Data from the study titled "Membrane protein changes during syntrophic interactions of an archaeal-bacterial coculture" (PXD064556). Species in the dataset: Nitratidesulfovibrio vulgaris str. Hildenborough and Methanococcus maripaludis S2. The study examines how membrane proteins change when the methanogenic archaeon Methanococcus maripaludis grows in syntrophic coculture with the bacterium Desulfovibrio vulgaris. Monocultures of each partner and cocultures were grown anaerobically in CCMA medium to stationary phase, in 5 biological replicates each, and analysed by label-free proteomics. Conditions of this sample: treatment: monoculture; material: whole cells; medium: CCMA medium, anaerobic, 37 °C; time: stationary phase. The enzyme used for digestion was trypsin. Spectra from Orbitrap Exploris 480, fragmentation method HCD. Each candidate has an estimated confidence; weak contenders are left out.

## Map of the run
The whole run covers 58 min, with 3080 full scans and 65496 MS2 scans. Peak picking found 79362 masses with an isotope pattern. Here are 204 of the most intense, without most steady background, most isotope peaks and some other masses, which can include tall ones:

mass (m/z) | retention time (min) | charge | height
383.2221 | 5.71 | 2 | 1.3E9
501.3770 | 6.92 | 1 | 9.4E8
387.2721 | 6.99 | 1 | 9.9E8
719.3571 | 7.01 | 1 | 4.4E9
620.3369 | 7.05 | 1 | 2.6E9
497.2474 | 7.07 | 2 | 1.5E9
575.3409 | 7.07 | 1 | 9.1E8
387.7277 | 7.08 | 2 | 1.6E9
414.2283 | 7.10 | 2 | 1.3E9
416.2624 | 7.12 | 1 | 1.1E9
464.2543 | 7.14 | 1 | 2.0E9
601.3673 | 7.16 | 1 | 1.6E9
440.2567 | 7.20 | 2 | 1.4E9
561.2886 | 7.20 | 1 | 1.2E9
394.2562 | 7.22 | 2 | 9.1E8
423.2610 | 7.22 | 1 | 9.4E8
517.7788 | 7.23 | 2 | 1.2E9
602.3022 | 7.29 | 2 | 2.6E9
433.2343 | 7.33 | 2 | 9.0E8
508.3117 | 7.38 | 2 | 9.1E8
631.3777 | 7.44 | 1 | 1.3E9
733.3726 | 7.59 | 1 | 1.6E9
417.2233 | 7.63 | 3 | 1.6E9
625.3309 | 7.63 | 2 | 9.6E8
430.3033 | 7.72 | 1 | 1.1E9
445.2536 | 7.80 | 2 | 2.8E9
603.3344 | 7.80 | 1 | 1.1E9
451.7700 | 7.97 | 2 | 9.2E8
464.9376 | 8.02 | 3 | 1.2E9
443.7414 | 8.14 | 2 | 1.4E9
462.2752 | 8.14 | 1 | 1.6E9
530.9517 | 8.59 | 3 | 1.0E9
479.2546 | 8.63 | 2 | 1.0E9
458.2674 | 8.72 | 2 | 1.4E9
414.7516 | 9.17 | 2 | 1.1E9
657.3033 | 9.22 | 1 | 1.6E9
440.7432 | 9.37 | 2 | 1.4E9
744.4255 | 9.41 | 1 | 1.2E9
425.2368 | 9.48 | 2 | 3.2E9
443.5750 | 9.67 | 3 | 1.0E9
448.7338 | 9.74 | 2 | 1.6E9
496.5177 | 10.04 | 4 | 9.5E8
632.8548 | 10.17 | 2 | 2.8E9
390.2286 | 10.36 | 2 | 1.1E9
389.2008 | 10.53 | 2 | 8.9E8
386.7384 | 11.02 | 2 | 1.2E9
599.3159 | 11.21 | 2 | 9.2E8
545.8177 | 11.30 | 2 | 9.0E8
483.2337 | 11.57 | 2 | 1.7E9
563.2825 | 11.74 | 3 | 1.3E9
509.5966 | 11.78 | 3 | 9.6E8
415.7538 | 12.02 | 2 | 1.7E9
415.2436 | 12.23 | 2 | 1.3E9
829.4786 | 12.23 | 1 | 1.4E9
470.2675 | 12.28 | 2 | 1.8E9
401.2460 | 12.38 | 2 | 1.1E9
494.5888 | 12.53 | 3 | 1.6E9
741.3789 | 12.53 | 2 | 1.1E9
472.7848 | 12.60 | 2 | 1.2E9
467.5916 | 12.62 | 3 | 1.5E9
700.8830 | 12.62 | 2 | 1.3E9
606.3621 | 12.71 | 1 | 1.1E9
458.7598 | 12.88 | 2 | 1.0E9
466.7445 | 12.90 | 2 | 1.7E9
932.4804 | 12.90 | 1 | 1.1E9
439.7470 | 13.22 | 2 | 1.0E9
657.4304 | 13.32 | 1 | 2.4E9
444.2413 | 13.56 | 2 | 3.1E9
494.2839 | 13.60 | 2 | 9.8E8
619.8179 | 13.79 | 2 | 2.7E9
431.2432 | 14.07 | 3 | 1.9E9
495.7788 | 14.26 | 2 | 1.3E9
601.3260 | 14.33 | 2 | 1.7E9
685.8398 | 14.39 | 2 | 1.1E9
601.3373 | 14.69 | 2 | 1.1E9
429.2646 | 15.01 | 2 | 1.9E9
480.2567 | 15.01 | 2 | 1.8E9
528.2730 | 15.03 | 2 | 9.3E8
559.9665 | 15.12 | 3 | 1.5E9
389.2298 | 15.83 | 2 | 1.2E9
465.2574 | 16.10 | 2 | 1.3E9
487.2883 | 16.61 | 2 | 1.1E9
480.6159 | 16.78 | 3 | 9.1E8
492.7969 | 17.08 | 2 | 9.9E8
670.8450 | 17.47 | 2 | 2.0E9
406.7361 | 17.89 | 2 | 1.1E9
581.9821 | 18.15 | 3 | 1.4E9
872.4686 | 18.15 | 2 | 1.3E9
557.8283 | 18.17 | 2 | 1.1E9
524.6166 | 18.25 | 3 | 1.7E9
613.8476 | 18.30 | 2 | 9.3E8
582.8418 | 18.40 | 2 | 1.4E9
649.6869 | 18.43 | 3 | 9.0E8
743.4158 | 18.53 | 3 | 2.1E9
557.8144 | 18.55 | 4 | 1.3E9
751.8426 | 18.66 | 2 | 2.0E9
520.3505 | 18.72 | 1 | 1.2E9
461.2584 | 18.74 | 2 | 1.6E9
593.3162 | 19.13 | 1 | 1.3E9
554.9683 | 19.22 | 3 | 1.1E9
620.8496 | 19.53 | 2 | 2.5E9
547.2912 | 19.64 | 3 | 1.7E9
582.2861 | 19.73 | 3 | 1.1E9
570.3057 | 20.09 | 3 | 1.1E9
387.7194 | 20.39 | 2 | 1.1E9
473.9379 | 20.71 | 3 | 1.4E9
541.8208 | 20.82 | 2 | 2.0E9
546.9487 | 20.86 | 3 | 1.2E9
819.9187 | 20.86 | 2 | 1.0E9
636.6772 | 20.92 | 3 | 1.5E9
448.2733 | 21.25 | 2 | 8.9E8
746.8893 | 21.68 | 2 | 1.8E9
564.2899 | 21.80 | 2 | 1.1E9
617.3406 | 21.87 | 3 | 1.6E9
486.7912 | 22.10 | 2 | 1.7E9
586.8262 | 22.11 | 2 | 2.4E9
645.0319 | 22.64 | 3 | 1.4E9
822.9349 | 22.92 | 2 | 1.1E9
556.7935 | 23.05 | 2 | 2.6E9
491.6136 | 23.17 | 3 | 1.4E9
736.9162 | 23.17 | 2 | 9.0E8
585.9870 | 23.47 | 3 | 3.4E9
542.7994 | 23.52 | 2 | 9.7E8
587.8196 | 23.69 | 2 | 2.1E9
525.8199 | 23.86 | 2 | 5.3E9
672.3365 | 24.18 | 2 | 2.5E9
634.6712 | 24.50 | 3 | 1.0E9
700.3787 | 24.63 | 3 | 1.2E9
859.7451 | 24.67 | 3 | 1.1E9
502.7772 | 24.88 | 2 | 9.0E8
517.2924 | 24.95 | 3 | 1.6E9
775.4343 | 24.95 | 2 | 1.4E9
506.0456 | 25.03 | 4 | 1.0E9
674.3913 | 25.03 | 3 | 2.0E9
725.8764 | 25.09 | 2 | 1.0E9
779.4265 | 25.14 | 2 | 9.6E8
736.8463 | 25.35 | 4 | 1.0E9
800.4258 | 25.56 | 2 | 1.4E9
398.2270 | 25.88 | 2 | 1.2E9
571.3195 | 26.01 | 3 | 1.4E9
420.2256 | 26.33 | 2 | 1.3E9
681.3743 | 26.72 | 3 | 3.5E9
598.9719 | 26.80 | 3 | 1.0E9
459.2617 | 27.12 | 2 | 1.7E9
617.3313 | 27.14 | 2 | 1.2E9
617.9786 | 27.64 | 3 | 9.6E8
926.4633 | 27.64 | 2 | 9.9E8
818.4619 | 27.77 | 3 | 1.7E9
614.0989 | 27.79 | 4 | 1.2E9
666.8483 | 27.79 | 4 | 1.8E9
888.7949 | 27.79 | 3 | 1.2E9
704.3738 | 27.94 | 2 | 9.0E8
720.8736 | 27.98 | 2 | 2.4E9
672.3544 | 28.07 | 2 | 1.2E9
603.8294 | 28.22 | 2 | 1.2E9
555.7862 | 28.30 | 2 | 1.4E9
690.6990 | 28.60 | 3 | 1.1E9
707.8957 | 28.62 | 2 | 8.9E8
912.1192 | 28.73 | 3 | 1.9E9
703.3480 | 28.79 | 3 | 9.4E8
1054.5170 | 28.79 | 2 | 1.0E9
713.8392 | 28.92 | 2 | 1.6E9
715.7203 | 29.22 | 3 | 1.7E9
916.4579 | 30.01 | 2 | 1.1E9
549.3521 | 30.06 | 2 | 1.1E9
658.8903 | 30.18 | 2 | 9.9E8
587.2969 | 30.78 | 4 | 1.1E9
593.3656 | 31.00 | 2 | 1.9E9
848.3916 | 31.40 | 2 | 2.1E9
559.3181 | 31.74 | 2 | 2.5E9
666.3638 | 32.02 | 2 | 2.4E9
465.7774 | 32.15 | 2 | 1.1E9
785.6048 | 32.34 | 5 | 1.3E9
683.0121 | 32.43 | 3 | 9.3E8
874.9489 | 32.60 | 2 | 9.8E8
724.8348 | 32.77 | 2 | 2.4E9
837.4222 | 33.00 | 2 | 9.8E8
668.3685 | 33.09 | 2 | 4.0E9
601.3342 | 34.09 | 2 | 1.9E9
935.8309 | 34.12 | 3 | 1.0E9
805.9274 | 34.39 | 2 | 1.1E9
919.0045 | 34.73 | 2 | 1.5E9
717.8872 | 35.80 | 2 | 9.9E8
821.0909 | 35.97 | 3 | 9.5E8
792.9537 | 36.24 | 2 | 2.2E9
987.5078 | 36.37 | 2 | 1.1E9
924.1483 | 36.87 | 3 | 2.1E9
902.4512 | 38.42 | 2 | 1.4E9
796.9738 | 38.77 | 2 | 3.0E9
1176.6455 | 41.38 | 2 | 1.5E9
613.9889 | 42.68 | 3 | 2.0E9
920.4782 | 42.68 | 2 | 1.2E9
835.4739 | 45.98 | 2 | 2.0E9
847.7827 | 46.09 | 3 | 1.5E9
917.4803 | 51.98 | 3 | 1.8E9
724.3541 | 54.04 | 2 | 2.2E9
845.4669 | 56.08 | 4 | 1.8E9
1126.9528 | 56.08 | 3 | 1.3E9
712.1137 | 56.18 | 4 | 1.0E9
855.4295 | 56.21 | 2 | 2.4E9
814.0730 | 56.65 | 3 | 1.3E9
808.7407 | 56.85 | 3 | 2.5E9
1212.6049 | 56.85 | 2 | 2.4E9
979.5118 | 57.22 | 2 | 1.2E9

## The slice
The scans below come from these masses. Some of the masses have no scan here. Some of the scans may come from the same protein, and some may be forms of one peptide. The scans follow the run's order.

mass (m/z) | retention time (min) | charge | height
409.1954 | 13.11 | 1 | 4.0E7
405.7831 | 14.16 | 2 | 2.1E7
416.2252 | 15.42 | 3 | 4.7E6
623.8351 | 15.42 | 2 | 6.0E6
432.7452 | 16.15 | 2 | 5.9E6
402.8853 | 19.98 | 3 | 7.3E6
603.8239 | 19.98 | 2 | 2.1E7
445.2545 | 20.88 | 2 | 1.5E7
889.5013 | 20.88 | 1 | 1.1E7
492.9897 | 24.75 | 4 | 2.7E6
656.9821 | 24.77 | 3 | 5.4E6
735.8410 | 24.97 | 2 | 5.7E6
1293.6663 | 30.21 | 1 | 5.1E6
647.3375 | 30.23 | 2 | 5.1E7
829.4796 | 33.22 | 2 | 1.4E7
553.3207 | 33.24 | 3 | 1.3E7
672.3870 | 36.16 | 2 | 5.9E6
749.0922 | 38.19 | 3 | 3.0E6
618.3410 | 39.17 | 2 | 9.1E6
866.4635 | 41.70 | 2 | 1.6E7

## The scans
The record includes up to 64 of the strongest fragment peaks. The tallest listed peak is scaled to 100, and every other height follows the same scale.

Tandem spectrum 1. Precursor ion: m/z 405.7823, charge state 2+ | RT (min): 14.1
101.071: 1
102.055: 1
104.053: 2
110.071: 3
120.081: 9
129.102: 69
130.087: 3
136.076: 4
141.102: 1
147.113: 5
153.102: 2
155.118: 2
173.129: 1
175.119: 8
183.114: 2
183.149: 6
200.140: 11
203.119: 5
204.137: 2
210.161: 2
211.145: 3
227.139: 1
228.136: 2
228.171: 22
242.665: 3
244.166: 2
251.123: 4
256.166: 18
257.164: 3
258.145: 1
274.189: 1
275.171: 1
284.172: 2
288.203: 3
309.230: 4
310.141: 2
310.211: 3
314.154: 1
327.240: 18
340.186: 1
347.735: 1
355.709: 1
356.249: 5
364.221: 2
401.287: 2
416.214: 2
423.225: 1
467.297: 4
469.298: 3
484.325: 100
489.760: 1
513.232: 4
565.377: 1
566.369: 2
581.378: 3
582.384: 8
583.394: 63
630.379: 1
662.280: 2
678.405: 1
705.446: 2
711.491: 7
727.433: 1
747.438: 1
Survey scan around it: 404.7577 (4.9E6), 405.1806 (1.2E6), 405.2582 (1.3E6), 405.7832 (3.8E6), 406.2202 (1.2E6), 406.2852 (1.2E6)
Likeliest peptide: VKVPIVR, very high, 98%
Source protein: O-phosphoserine--tRNA(Cys) ligase (sepS, Q6LZE1)
Fragment annotation: y1 (175.12); b4-NH3++ (204.14); b2-H2O (210.16); b2-NH3 (211.15); b2 (228.17); y4++ (242.67); y2-NH3 (257.16); y2 (274.19); b3-H2O (309.23); b3-NH3 (310.21); b3 (327.24); y6-NH3++ (347.74); y6++ (356.25); y4-NH3 (467.30); y4 (484.33); y5-NH3 (566.37); y5 (583.39); y6 (711.49)

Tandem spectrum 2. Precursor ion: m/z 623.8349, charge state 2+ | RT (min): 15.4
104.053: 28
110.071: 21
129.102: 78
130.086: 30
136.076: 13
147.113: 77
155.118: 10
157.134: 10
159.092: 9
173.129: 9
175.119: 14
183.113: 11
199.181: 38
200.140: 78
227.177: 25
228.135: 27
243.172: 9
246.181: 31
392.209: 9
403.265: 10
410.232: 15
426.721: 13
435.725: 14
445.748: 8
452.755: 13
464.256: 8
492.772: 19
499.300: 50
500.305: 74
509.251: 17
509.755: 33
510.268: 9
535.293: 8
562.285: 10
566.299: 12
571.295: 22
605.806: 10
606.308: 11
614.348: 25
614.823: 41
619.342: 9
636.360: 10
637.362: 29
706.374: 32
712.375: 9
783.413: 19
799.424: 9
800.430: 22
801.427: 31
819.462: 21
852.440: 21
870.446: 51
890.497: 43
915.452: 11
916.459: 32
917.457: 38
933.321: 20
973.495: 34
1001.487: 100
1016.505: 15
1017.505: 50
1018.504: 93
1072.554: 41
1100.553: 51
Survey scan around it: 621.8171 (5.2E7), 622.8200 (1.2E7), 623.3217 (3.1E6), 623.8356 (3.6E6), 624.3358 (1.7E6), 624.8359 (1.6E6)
Likeliest peptide: LNDRNVASMVK, very high, 99%
Source protein: O-phosphoserine--tRNA(Cys) ligase (sepS, Q6LZE1)
Fragment annotation: immonium M (104.05); y1-H2O (129.10); y1-NH3 (130.09); y1 (147.11); a2 (200.14); b2 (228.14); y2 (246.18); b7++ (392.21); b8-H2O++ (426.72); b8++ (435.73); y8++ (452.76); y4 (464.26); y9++ (510.27); y5 (535.29); precursor-H2O++ (614.82); b6 (712.38); b7 (783.41); b8-H2O (852.44); b8 (870.45); a9 (973.50); b9 (1001.49); a10 (1072.55); b10 (1100.55)

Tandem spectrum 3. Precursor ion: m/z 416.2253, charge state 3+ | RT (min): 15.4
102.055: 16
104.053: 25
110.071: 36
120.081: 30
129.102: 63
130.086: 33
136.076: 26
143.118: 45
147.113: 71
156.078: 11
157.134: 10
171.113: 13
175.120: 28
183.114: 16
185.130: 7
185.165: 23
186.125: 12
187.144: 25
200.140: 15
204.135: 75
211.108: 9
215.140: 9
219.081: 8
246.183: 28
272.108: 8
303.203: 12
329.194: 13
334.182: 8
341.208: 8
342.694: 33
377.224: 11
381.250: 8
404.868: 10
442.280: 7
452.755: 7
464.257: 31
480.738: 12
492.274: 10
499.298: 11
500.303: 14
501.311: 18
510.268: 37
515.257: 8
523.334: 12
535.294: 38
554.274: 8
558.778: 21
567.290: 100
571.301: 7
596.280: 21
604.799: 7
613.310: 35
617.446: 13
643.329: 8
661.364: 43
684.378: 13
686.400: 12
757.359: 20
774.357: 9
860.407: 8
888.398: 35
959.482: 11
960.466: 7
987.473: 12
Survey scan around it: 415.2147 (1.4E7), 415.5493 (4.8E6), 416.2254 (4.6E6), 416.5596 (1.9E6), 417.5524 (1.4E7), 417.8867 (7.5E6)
The same neutral mass as scan 2, in a different charge state and at about the same time. Shared peaks include scan 2's y1, y2, y4, y5, y8++ and y9++.
Likeliest peptide: LNDRNVASMVK, very high, 99%
Source protein: O-phosphoserine--tRNA(Cys) ligase (sepS, Q6LZE1)
Fragment annotation: immonium M (104.05); y1-H2O (129.10); y1-NH3 (130.09); y1 (147.11); a2 (200.14); b2-NH3 (211.11); y2 (246.18); y3 (377.22); y8++ (452.76); y4 (464.26); y9++ (510.27); y5 (535.29); y10-NH3++ (558.78); y10++ (567.29); b5-NH3 (596.28); b5 (613.31)

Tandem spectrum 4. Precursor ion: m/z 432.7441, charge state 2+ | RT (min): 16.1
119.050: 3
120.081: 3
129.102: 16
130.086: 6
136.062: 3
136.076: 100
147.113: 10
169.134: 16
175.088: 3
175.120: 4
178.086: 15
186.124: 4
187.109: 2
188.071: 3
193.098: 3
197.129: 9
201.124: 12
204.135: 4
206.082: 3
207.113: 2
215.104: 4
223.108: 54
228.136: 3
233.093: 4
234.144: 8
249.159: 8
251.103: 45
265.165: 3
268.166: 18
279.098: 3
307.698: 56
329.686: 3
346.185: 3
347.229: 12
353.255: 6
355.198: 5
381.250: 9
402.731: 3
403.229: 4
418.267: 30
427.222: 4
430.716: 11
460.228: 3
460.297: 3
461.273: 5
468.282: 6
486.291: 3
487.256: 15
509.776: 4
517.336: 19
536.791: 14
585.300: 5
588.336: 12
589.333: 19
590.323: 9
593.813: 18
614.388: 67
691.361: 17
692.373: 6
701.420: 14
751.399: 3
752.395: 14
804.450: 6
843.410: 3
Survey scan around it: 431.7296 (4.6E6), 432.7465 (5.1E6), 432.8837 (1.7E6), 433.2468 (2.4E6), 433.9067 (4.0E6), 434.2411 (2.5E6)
Likeliest peptide: YSPVALSK, very high, 99%
Source protein: O-phosphoserine--tRNA(Cys) ligase (sepS, Q6LZE1)
Fragment annotation: y1-H2O (129.10); y1-NH3 (130.09); immonium Y (136.08); y1 (147.11); int PV-CO (169.13); int PV (197.13); y4-NH3++ (201.12); a2 (223.11); b2-H2O (233.09); y2 (234.14); b2 (251.10); int PVA (268.17); y6++ (307.70); y3 (347.23); int SPVA (355.20); int PVAL (381.25); y4 (418.27); int PVALS (468.28); y5 (517.34); y6 (614.39); y7 (701.42)

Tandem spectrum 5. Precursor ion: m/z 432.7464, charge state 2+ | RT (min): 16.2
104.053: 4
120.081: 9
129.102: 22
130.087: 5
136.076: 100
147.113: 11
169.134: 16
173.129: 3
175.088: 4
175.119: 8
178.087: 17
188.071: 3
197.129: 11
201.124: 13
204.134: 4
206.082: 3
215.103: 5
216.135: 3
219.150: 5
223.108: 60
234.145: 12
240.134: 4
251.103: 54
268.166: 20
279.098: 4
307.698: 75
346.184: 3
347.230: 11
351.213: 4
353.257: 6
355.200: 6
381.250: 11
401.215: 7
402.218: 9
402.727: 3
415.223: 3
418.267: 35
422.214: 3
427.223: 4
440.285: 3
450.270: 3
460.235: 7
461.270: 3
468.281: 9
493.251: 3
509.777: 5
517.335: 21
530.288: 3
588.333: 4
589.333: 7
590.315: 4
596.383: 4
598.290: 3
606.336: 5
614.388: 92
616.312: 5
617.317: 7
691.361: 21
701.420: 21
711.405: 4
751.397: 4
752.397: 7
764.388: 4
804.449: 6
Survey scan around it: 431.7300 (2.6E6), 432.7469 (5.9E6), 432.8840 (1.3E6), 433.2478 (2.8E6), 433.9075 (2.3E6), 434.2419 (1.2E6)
The same precursor as scan 4 and at about the same time. Recurring here: that scan's y1, y2, y3, y4, y5, y6, y6++ and y7.
Likeliest peptide: YSPVALSK, very high, 99%
Source protein: O-phosphoserine--tRNA(Cys) ligase (sepS, Q6LZE1)
Fragment annotation: y1-H2O (129.10); y1-NH3 (130.09); immonium Y (136.08); y1 (147.11); int PV-CO (169.13); int PV (197.13); y4-NH3++ (201.12); y2-H2O (216.14); a2 (223.11); y2 (234.15); b2 (251.10); int PVA (268.17); y6++ (307.70); y3 (347.23); y7++ (351.21); int SPVA (355.20); int PVAL (381.25); y4 (418.27); int PVALS (468.28); y5 (517.34); y6-H2O (596.38); y6 (614.39); y7 (701.42)

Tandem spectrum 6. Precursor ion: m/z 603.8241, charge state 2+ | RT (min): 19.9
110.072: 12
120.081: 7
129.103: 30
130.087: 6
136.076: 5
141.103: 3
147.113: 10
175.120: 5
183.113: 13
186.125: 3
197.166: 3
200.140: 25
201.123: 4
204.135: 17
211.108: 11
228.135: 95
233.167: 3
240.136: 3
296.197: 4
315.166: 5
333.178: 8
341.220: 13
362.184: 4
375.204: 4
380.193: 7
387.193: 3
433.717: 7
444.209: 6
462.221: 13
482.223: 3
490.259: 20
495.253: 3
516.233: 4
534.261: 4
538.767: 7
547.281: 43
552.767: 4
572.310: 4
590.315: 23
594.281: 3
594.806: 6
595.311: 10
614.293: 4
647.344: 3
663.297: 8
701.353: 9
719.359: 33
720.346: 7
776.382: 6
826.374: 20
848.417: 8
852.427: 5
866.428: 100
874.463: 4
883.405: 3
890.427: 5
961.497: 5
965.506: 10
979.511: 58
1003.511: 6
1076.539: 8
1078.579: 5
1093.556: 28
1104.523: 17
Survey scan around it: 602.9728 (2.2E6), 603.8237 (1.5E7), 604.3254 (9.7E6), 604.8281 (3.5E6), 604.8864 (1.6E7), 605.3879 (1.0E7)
Likeliest peptide: INIFEKEEGK, very high, 99%
Source protein: O-phosphoserine--tRNA(Cys) ligase (sepS, Q6LZE1)
Fragment annotation: immonium F (120.08); y1-H2O (129.10); y1-NH3 (130.09); y1 (147.11); y2-H2O (186.13); a2 (200.14); y2 (204.14); b2-NH3 (211.11); b2 (228.14); y3-H2O (315.17); y3 (333.18); b3 (341.22); int NIF (375.20); y7++ (433.72); y4-H2O (444.21); y4 (462.22); y8++ (490.26); int EKEE (516.23); int FEKE (534.26); y9-NH3++ (538.77); y9++ (547.28); y5-H2O (572.31); y5 (590.32); precursor-NH3++ (595.31); y6-H2O (701.35); y6 (719.36); y7-H2O (848.42); y7 (866.43); b7 (874.46); y8-H2O (961.50); y8 (979.51); b8 (1003.51); y9 (1093.56)

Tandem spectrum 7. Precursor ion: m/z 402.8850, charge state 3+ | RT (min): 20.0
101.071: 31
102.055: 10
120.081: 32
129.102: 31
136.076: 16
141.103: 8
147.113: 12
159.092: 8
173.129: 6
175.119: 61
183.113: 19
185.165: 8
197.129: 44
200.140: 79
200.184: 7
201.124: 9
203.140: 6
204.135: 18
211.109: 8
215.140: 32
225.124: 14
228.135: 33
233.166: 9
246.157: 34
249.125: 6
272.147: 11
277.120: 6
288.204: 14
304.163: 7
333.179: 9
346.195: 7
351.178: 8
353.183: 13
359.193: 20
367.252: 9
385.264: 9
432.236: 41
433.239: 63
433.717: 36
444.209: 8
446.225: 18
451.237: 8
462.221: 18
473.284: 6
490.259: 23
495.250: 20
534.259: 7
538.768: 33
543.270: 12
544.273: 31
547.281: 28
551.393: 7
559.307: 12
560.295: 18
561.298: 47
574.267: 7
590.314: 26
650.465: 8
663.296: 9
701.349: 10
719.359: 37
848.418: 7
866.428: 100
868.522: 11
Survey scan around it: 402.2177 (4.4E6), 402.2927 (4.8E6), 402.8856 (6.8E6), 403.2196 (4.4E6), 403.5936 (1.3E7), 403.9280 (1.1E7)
The same neutral mass as scan 6, in a different charge state and at about the same time. Recurring here: that scan's y3, y4, y5, y6, y7, y7++, y8++ and y9++.
Likeliest peptide: INIFEKEEGK, very high, 99%
Source protein: O-phosphoserine--tRNA(Cys) ligase (sepS, Q6LZE1)
Fragment annotation: immonium E (102.06); immonium F (120.08); y1-H2O (129.10); y1 (147.11); a2 (200.14); y2 (204.14); b2-NH3 (211.11); b2 (228.14); int FE-CO (249.13); int FE (277.12); y3 (333.18); y6-H2O++ (351.18); y7++ (433.72); y4-H2O (444.21); y4 (462.22); y8++ (490.26); int FEKE (534.26); y9-NH3++ (538.77); y9++ (547.28); y5 (590.31); y6-H2O (701.35); y6 (719.36); y7-H2O (848.42); y7 (866.43)
Looks chimeric with: LVKPLVLSPDK (3+), giving y3 (359.19); y4 (446.23); b5 (551.39); y5 (559.31); b6 (650.47)

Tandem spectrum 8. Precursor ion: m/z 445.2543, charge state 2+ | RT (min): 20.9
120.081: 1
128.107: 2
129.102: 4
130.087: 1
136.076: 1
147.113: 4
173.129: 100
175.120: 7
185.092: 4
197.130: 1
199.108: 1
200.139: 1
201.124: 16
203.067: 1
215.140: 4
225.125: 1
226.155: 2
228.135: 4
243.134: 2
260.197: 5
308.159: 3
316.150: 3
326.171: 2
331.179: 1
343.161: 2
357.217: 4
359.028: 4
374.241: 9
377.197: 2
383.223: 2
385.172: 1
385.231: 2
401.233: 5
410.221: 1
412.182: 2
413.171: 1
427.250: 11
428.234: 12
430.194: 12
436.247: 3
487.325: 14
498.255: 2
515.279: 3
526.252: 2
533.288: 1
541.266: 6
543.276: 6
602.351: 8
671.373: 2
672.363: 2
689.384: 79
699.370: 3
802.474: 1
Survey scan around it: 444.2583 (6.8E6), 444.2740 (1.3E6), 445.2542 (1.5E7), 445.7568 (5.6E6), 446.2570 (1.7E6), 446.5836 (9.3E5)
Likeliest peptide: SLSDINLK, very high, 99%
Source protein: O-phosphoserine--tRNA(Cys) ligase (sepS, Q6LZE1)
Fragment annotation: y1-H2O (129.10); y1-NH3 (130.09); y1 (147.11); a2 (173.13); int IN-CO (200.14); b2 (201.12); int SD (203.07); int IN (228.14); y2 (260.20); int LSD (316.15); int DIN (343.16); y3-NH3 (357.22); y3 (374.24); b4-H2O (385.17); int SDIN (430.19); precursor-H2O++ (436.25); y4 (487.33); b5-H2O (498.26); y5 (602.35); y6-H2O (671.37); y6-NH3 (672.36); y6 (689.38); y7 (802.47)

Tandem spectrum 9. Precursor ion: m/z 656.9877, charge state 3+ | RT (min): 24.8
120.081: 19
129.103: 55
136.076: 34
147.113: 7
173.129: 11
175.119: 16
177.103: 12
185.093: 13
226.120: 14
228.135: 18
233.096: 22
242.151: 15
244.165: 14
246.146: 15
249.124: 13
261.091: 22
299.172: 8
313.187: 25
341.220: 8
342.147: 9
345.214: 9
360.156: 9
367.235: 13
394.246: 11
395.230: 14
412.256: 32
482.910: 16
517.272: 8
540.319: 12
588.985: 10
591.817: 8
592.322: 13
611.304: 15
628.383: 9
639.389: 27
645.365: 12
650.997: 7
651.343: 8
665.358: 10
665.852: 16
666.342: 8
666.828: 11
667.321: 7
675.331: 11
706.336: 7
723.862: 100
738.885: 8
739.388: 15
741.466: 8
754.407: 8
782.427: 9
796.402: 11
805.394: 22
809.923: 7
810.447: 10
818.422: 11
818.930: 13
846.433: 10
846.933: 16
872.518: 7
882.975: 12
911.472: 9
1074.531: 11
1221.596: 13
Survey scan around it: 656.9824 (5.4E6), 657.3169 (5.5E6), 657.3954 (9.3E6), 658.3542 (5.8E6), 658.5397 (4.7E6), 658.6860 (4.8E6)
Likeliest peptide: EMVYPQFYEHKLNDR, high, 90%
Source protein: O-phosphoserine--tRNA(Cys) ligase (sepS, Q6LZE1)
Fragment annotation: immonium F (120.08); immonium Y (136.08); y1 (175.12); a2 (233.10); b2 (261.09); b3-H2O (342.15); b3 (360.16); y4 (517.27); y9++ (611.30); y5 (645.37); y10-NH3++ (666.83); y10++ (675.33); y11++ (723.86); y6 (782.43); y12++ (805.39); y7 (911.47); y8 (1074.53); y9 (1221.60)

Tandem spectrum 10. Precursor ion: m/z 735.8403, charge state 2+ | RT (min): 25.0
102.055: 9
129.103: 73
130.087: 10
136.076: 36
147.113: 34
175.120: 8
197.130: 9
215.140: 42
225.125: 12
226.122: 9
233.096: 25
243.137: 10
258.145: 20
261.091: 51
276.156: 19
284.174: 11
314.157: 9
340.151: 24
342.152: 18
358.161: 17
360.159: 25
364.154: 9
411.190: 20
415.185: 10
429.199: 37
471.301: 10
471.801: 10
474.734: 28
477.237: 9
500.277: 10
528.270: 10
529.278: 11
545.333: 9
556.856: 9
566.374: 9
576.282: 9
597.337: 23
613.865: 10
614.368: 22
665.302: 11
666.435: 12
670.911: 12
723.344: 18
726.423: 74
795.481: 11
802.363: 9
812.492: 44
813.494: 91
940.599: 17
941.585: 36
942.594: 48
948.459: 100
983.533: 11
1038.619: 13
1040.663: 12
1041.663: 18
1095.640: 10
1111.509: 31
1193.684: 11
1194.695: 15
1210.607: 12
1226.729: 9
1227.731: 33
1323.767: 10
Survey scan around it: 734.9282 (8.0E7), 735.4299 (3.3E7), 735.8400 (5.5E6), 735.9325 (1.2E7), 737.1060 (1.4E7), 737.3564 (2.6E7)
Compared with scan 9, this peptide measures about 498.28 Da lighter. Shared peaks include that scan's b2 and b3. Shifted by that mass, divided by the ion's charge: scan 9's y11++ to 474.73 (y7++ here).
Likeliest peptide: EMVYPQFYEHK, very high, 99%
Source protein: O-phosphoserine--tRNA(Cys) ligase (sepS, Q6LZE1)
Fragment annotation: a1 (102.06); y1-H2O (129.10); y1-NH3 (130.09); immonium Y (136.08); y1 (147.11); a2 (233.10); b2 (261.09); y2 (284.17); b3-H2O (342.15); b3 (360.16); y7++ (474.73); y4 (576.28); y5 (723.34); y7 (948.46); y8 (1111.51); y9 (1210.61)
Looks chimeric with: EIDAVKPGLGLVEK (2+), giving b2 (243.14); y2 (276.16); b3 (358.16); b4 (429.20); b5 (528.27); y5 (545.33); y8 (812.49)

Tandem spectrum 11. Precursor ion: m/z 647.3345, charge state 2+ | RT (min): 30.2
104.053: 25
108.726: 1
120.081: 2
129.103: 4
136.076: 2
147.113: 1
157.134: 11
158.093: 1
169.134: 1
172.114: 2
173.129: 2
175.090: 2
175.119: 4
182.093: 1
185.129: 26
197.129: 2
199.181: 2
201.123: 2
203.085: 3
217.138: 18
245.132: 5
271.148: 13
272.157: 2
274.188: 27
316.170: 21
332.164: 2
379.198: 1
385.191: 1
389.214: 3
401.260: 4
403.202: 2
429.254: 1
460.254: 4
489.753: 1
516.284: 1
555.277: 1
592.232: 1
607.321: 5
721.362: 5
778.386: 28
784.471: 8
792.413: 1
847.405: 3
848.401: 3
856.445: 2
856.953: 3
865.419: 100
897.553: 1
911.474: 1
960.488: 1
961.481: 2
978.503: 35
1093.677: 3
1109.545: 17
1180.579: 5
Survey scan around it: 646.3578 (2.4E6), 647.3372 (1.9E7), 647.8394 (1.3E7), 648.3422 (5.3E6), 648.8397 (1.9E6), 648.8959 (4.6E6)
Likeliest peptide: LAMISGNFADVR, very high, 99%
Source protein: O-phosphoserine--tRNA(Cys) ligase (sepS, Q6LZE1)
Fragment annotation: immonium M (104.05); immonium F (120.08); a2 (157.13); y1-NH3 (158.09); int IS-CO (173.13); int AM-CO (175.09); y1 (175.12); b2 (185.13); int IS (201.12); int AM (203.09); int MI-CO (217.14); int MI (245.13); y2 (274.19); b3 (316.17); int MIS (332.16); y3 (389.21); a4 (401.26); int AMIS (403.20); b4 (429.25); y4 (460.25); y9++ (489.75); b5 (516.28); y10++ (555.28); y5 (607.32); y6 (721.36); y7 (778.39); y8-H2O (847.41); y8 (865.42); y9-H2O (960.49); y9-NH3 (961.48); y9 (978.50); y10 (1109.55); y11 (1180.58)

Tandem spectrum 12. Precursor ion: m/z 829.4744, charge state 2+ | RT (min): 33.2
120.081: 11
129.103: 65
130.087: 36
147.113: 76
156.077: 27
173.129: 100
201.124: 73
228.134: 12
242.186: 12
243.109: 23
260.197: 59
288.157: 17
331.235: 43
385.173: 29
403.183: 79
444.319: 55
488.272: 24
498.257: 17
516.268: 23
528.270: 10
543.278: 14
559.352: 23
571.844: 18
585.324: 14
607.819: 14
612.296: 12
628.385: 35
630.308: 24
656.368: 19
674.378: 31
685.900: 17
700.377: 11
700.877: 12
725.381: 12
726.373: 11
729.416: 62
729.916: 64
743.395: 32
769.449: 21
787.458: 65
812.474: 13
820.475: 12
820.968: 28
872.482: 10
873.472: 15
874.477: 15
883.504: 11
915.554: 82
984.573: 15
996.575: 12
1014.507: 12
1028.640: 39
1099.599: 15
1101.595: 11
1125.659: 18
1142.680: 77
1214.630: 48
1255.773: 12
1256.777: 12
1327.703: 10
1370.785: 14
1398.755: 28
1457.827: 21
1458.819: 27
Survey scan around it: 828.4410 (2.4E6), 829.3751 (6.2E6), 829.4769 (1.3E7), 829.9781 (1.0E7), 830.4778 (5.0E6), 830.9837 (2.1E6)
Compared with scan 8, this peptide measures about 768.44 Da heavier. Shared peaks include scan 8's b2, y1 and y2. Shifted by that mass: that scan's y3 to 1142.68 (y10 here), y4 to 1255.77 (y11 here), y5 to 1370.79 (y12 here), y6 to 1457.83 (y13 here).
Likeliest peptide: SLSDINLKIDDIALK, very high, 99%
Source protein: O-phosphoserine--tRNA(Cys) ligase (sepS, Q6LZE1)
Fragment annotation: y1-H2O (129.10); y1-NH3 (130.09); y1 (147.11); a2 (173.13); b2 (201.12); int IN (228.13); y2-H2O (242.19); y2 (260.20); b3 (288.16); y3 (331.24); b4-H2O (385.17); b4 (403.18); y4 (444.32); a5 (488.27); b5-H2O (498.26); b5 (516.27); y5 (559.35); y10++ (571.84); b11++ (607.82); b6-H2O (612.30); y11++ (628.39); b6 (630.31); y6-H2O (656.37); y6 (674.38); y12++ (685.90); b7-H2O (725.38); b7-NH3 (726.37); y13++ (729.42); y13++ isotope (729.92); b7 (743.40); y7-H2O (769.45); y7 (787.46); precursor-H2O++ (820.48); precursor-NH3++ (820.97); y8 (915.55); b9 (984.57); y9 (1028.64); b10 (1099.60); y10-NH3 (1125.66); y10 (1142.68); b11 (1214.63); y11 (1255.77); y11 isotope (1256.78); b12 (1327.70); y12 (1370.79); b13 (1398.76); y13 (1457.83); y13 isotope (1458.82)

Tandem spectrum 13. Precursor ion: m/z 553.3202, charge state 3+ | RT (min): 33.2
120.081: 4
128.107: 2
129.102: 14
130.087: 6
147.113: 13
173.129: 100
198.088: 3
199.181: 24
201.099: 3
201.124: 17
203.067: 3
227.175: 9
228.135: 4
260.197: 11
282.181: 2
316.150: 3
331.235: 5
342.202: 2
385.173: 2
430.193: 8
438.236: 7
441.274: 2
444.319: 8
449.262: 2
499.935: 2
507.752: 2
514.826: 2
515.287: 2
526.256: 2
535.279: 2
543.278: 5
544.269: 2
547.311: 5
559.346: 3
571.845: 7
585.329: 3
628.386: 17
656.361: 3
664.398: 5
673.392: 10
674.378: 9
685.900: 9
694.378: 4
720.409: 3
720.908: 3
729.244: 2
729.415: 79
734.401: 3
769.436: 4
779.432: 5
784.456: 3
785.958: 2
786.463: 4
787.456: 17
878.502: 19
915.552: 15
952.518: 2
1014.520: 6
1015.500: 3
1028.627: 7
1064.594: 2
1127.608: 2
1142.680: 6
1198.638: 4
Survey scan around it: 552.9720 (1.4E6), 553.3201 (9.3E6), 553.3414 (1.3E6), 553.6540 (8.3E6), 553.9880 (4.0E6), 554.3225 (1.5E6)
The same neutral mass as scan 12, at another charge and at about the same time. The peaks in common include that scan's y6, y7, y8, y10, y10++, y11++, y12++ and y13++.
Likeliest peptide: SLSDINLKIDDIALK, very high, 99%
Source protein: O-phosphoserine--tRNA(Cys) ligase (sepS, Q6LZE1)
Fragment annotation: y1-H2O (129.10); y1-NH3 (130.09); y1 (147.11); a2 (173.13); b2 (201.12); int SD (203.07); int IN (228.14); y2 (260.20); int LSD (316.15); y3 (331.24); b4-H2O (385.17); int SDIN (430.19); y4 (444.32); y9++ (514.83); precursor-H2O+++ (547.31); y5 (559.35); y10++ (571.85); y11++ (628.39); y6-H2O (656.36); y6 (674.38); y12++ (685.90); y13-H2O++ (720.41); y13-NH3++ (720.91); y13++ (729.42); y14++ (785.96); y14++ isotope (786.46); y7 (787.46); y8 (915.55); y10 (1142.68)
Looks chimeric with: LIVDLIYQK (2+), giving b2 (227.18); y3 (438.24); b4 (441.27); y6 (779.43); y7 (878.50)

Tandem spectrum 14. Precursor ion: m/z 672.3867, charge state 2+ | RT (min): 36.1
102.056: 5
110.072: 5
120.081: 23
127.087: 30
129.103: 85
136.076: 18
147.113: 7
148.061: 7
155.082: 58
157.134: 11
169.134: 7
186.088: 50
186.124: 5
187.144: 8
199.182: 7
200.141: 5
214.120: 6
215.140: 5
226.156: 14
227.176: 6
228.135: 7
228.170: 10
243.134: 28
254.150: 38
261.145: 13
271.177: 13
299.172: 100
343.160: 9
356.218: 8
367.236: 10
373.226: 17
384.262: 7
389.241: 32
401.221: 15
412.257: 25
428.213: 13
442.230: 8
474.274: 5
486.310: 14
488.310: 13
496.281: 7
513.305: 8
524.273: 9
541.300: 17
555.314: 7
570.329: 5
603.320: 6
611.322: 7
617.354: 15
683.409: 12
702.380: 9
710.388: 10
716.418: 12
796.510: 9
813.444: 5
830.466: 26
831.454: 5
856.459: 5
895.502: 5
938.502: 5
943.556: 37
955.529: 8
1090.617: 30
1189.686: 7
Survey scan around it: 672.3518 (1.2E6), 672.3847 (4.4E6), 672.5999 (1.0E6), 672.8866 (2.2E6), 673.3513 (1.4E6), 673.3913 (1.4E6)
Likeliest peptide: GPVFLNVEVKIE, very high, 99%
Source protein: O-phosphoserine--tRNA(Cys) ligase (sepS, Q6LZE1)
Fragment annotation: immonium E (102.06); immonium F (120.08); a2 (127.09); y1 (148.06); b2 (155.08); int NV-CO (186.12); int LN-CO (200.14); int NV (214.12); a3 (226.16); int LN (228.14); int VK (228.17); y2-H2O (243.13); b3 (254.15); y2 (261.15); int NVE (343.16); a4 (373.23); y3 (389.24); b4 (401.22); int NVEV (442.23); int VFLN (474.27); y4 (488.31); b6-NH3 (611.32); y5 (617.35); b7-NH3 (710.39); y6 (716.42); y7-NH3 (813.44); y7 (830.47); b8 (856.46); b9-NH3 (938.50); y8 (943.56); b9 (955.53); y9 (1090.62); y10 (1189.69)

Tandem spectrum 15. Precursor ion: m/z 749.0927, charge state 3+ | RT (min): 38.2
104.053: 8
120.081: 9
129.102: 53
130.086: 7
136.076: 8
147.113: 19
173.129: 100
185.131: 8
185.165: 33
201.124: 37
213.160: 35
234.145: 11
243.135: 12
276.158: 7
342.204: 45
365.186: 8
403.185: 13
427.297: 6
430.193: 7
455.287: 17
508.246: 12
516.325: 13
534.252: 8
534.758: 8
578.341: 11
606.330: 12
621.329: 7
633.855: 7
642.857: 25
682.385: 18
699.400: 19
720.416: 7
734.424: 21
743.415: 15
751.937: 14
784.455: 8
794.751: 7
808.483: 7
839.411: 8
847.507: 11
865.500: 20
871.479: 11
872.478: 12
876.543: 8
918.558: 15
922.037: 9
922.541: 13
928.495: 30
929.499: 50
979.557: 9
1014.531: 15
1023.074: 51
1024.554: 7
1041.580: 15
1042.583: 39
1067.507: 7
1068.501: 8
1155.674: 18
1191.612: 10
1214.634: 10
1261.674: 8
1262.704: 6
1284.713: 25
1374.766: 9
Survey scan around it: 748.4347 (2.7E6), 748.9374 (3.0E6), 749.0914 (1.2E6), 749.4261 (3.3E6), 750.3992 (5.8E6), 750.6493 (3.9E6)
Against scan 13, this peptide measures about 587.32 Da heavier. Recurring here: that scan's b2 and y1. Shifted by that mass, divided by the ion's charge: that scan's y2 to 847.51 (y7 here), y3 to 918.56 (y8 here), y6 to 1261.67 (y11 here), y7 to 1374.77 (y12 here), y9++ to 808.48 (y14++ here).
Likeliest peptide: SLSDINLKIDDIALKQIMSK, very high, 99%
Source protein: O-phosphoserine--tRNA(Cys) ligase (sepS, Q6LZE1)
Fragment annotation: immonium M (104.05); y1-H2O (129.10); y1-NH3 (130.09); y1 (147.11); a2 (173.13); int IA (185.13); b2 (201.12); y2 (234.15); y3 (365.19); b4 (403.19); int SDIN (430.19); y9++ (516.33); y5 (606.33); y18+++ (682.39); y6 (734.42); precursor-NH3+++ (743.42); y13++ (751.94); y14++ (808.48); y7 (847.51); y15++ (865.50); y8 (918.56); y16++ (922.04); y16++ isotope (922.54); y17++ (979.56); y18++ (1023.07); b11 (1214.63); y11 (1261.67); y12 (1374.77)
Looks chimeric with: VLEIIGHLITMEK (2+), giving b2 (213.16); y2 (276.16); b3 (342.20); b4 (455.29); y4 (508.25); y5 (621.33); y7 (871.48); y8 (928.50); y9 (1041.58)

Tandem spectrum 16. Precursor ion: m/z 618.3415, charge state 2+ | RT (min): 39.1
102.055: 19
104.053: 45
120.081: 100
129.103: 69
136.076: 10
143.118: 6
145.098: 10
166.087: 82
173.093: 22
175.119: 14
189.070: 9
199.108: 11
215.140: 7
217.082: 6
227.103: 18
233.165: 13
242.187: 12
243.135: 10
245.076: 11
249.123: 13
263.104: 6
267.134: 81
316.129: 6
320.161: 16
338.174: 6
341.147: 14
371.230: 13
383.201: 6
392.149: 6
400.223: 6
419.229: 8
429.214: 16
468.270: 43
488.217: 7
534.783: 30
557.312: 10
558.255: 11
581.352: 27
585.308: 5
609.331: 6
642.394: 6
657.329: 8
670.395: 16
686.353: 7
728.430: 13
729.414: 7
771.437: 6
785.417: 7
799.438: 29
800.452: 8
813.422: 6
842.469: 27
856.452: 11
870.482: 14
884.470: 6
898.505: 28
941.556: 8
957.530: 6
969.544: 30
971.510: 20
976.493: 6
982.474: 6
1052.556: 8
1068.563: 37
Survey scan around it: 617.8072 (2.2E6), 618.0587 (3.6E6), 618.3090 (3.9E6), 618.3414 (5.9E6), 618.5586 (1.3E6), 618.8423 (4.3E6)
Likeliest peptide: LKEWLEVATF, very high, 99%
Source protein: O-phosphoserine--tRNA(Cys) ligase (sepS, Q6LZE1)
Fragment annotation: immonium E (102.06); immonium F (120.08); int AT-CO (145.10); y1 (166.09); int AT (173.09); int LE-CO (215.14); b2 (242.19); int LE (243.14); y2-H2O (249.12); y2 (267.13); int EW (316.13); y3-H2O (320.16); y3 (338.17); b3 (371.23); b6++ (400.22); y4-H2O (419.23); int EWL (429.21); b4 (557.31); int EWLE (558.26); precursor-H2O++ (609.33); b5 (670.40); b6 (799.44); b7 (898.51); b8 (969.54)

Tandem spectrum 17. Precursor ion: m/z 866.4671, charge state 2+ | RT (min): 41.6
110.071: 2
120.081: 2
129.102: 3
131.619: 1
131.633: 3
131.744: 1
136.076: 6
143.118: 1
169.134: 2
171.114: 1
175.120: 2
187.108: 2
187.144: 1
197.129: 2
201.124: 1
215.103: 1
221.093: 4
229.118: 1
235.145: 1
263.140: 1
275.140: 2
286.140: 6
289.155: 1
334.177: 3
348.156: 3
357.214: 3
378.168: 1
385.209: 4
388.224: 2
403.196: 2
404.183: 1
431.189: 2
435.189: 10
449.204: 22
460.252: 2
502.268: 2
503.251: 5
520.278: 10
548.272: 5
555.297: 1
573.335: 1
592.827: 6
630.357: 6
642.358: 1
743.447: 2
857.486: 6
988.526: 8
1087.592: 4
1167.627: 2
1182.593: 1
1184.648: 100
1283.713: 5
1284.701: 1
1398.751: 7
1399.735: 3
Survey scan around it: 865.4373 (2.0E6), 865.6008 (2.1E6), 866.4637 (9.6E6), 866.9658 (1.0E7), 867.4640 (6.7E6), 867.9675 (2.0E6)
Likeliest peptide: YGIDVPVMNLGLGVER, very high, 99%
Source protein: O-phosphoserine--tRNA(Cys) ligase (sepS, Q6LZE1)
Fragment annotation: immonium Y (136.08); int GI-CO (143.12); int VP-CO (169.13); int GI (171.11); y1 (175.12); int DV-CO (187.11); int VP (197.13); int ID-CO (201.12); int DV (215.10); b2 (221.09); int ID (229.12); int GID (286.14); b3 (334.18); int GIDV (385.21); b4-H2O (431.19); b4 (449.20); y4 (460.25); a5 (520.28); b5 (548.27); int PVMNL (555.30); y5 (573.34); y11++ (592.83); y6 (630.36); y12++ (642.36); y7 (743.45); y8 (857.49); y9 (988.53); y10 (1087.59); y11-NH3 (1167.63); y11 (1184.65); y12 (1283.71); y13 (1398.75)

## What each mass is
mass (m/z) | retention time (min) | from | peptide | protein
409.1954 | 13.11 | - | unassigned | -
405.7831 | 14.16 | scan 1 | VKVPIVR | sepS
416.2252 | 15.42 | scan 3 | LNDRNVASMVK | sepS
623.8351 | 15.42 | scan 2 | LNDRNVASMVK | sepS
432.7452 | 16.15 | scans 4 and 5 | YSPVALSK | sepS
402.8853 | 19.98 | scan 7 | INIFEKEEGK | sepS
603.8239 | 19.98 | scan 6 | INIFEKEEGK | sepS
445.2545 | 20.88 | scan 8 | SLSDINLK | sepS
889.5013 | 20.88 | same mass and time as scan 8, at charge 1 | SLSDINLK | sepS
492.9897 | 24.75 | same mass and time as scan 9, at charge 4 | EMVYPQFYEHKLNDR | sepS
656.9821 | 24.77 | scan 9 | EMVYPQFYEHKLNDR | sepS
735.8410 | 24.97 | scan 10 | EMVYPQFYEHK | sepS
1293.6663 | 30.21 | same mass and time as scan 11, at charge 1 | LAMISGNFADVR | sepS
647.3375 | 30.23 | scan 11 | LAMISGNFADVR | sepS
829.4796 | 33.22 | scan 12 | SLSDINLKIDDIALK | sepS
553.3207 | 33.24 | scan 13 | SLSDINLKIDDIALK | sepS
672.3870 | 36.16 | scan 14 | GPVFLNVEVKIE | sepS
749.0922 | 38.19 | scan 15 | SLSDINLKIDDIALKQIMSK | sepS
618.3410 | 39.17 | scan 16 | LKEWLEVATF | sepS
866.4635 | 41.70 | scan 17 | YGIDVPVMNLGLGVER | sepS

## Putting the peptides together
- Scans 1, 2, 3, 4, 5, 6, 7, 8, 9, 10, 11, 12, 13, 14, 15, 16 and 17: 13 peptides of O-phosphoserine--tRNA(Cys) ligase (sepS, Q6LZE1). These scans cover residues 289-298, 301-358, 408-417, 492-518 and 526-537 of its 537 residues.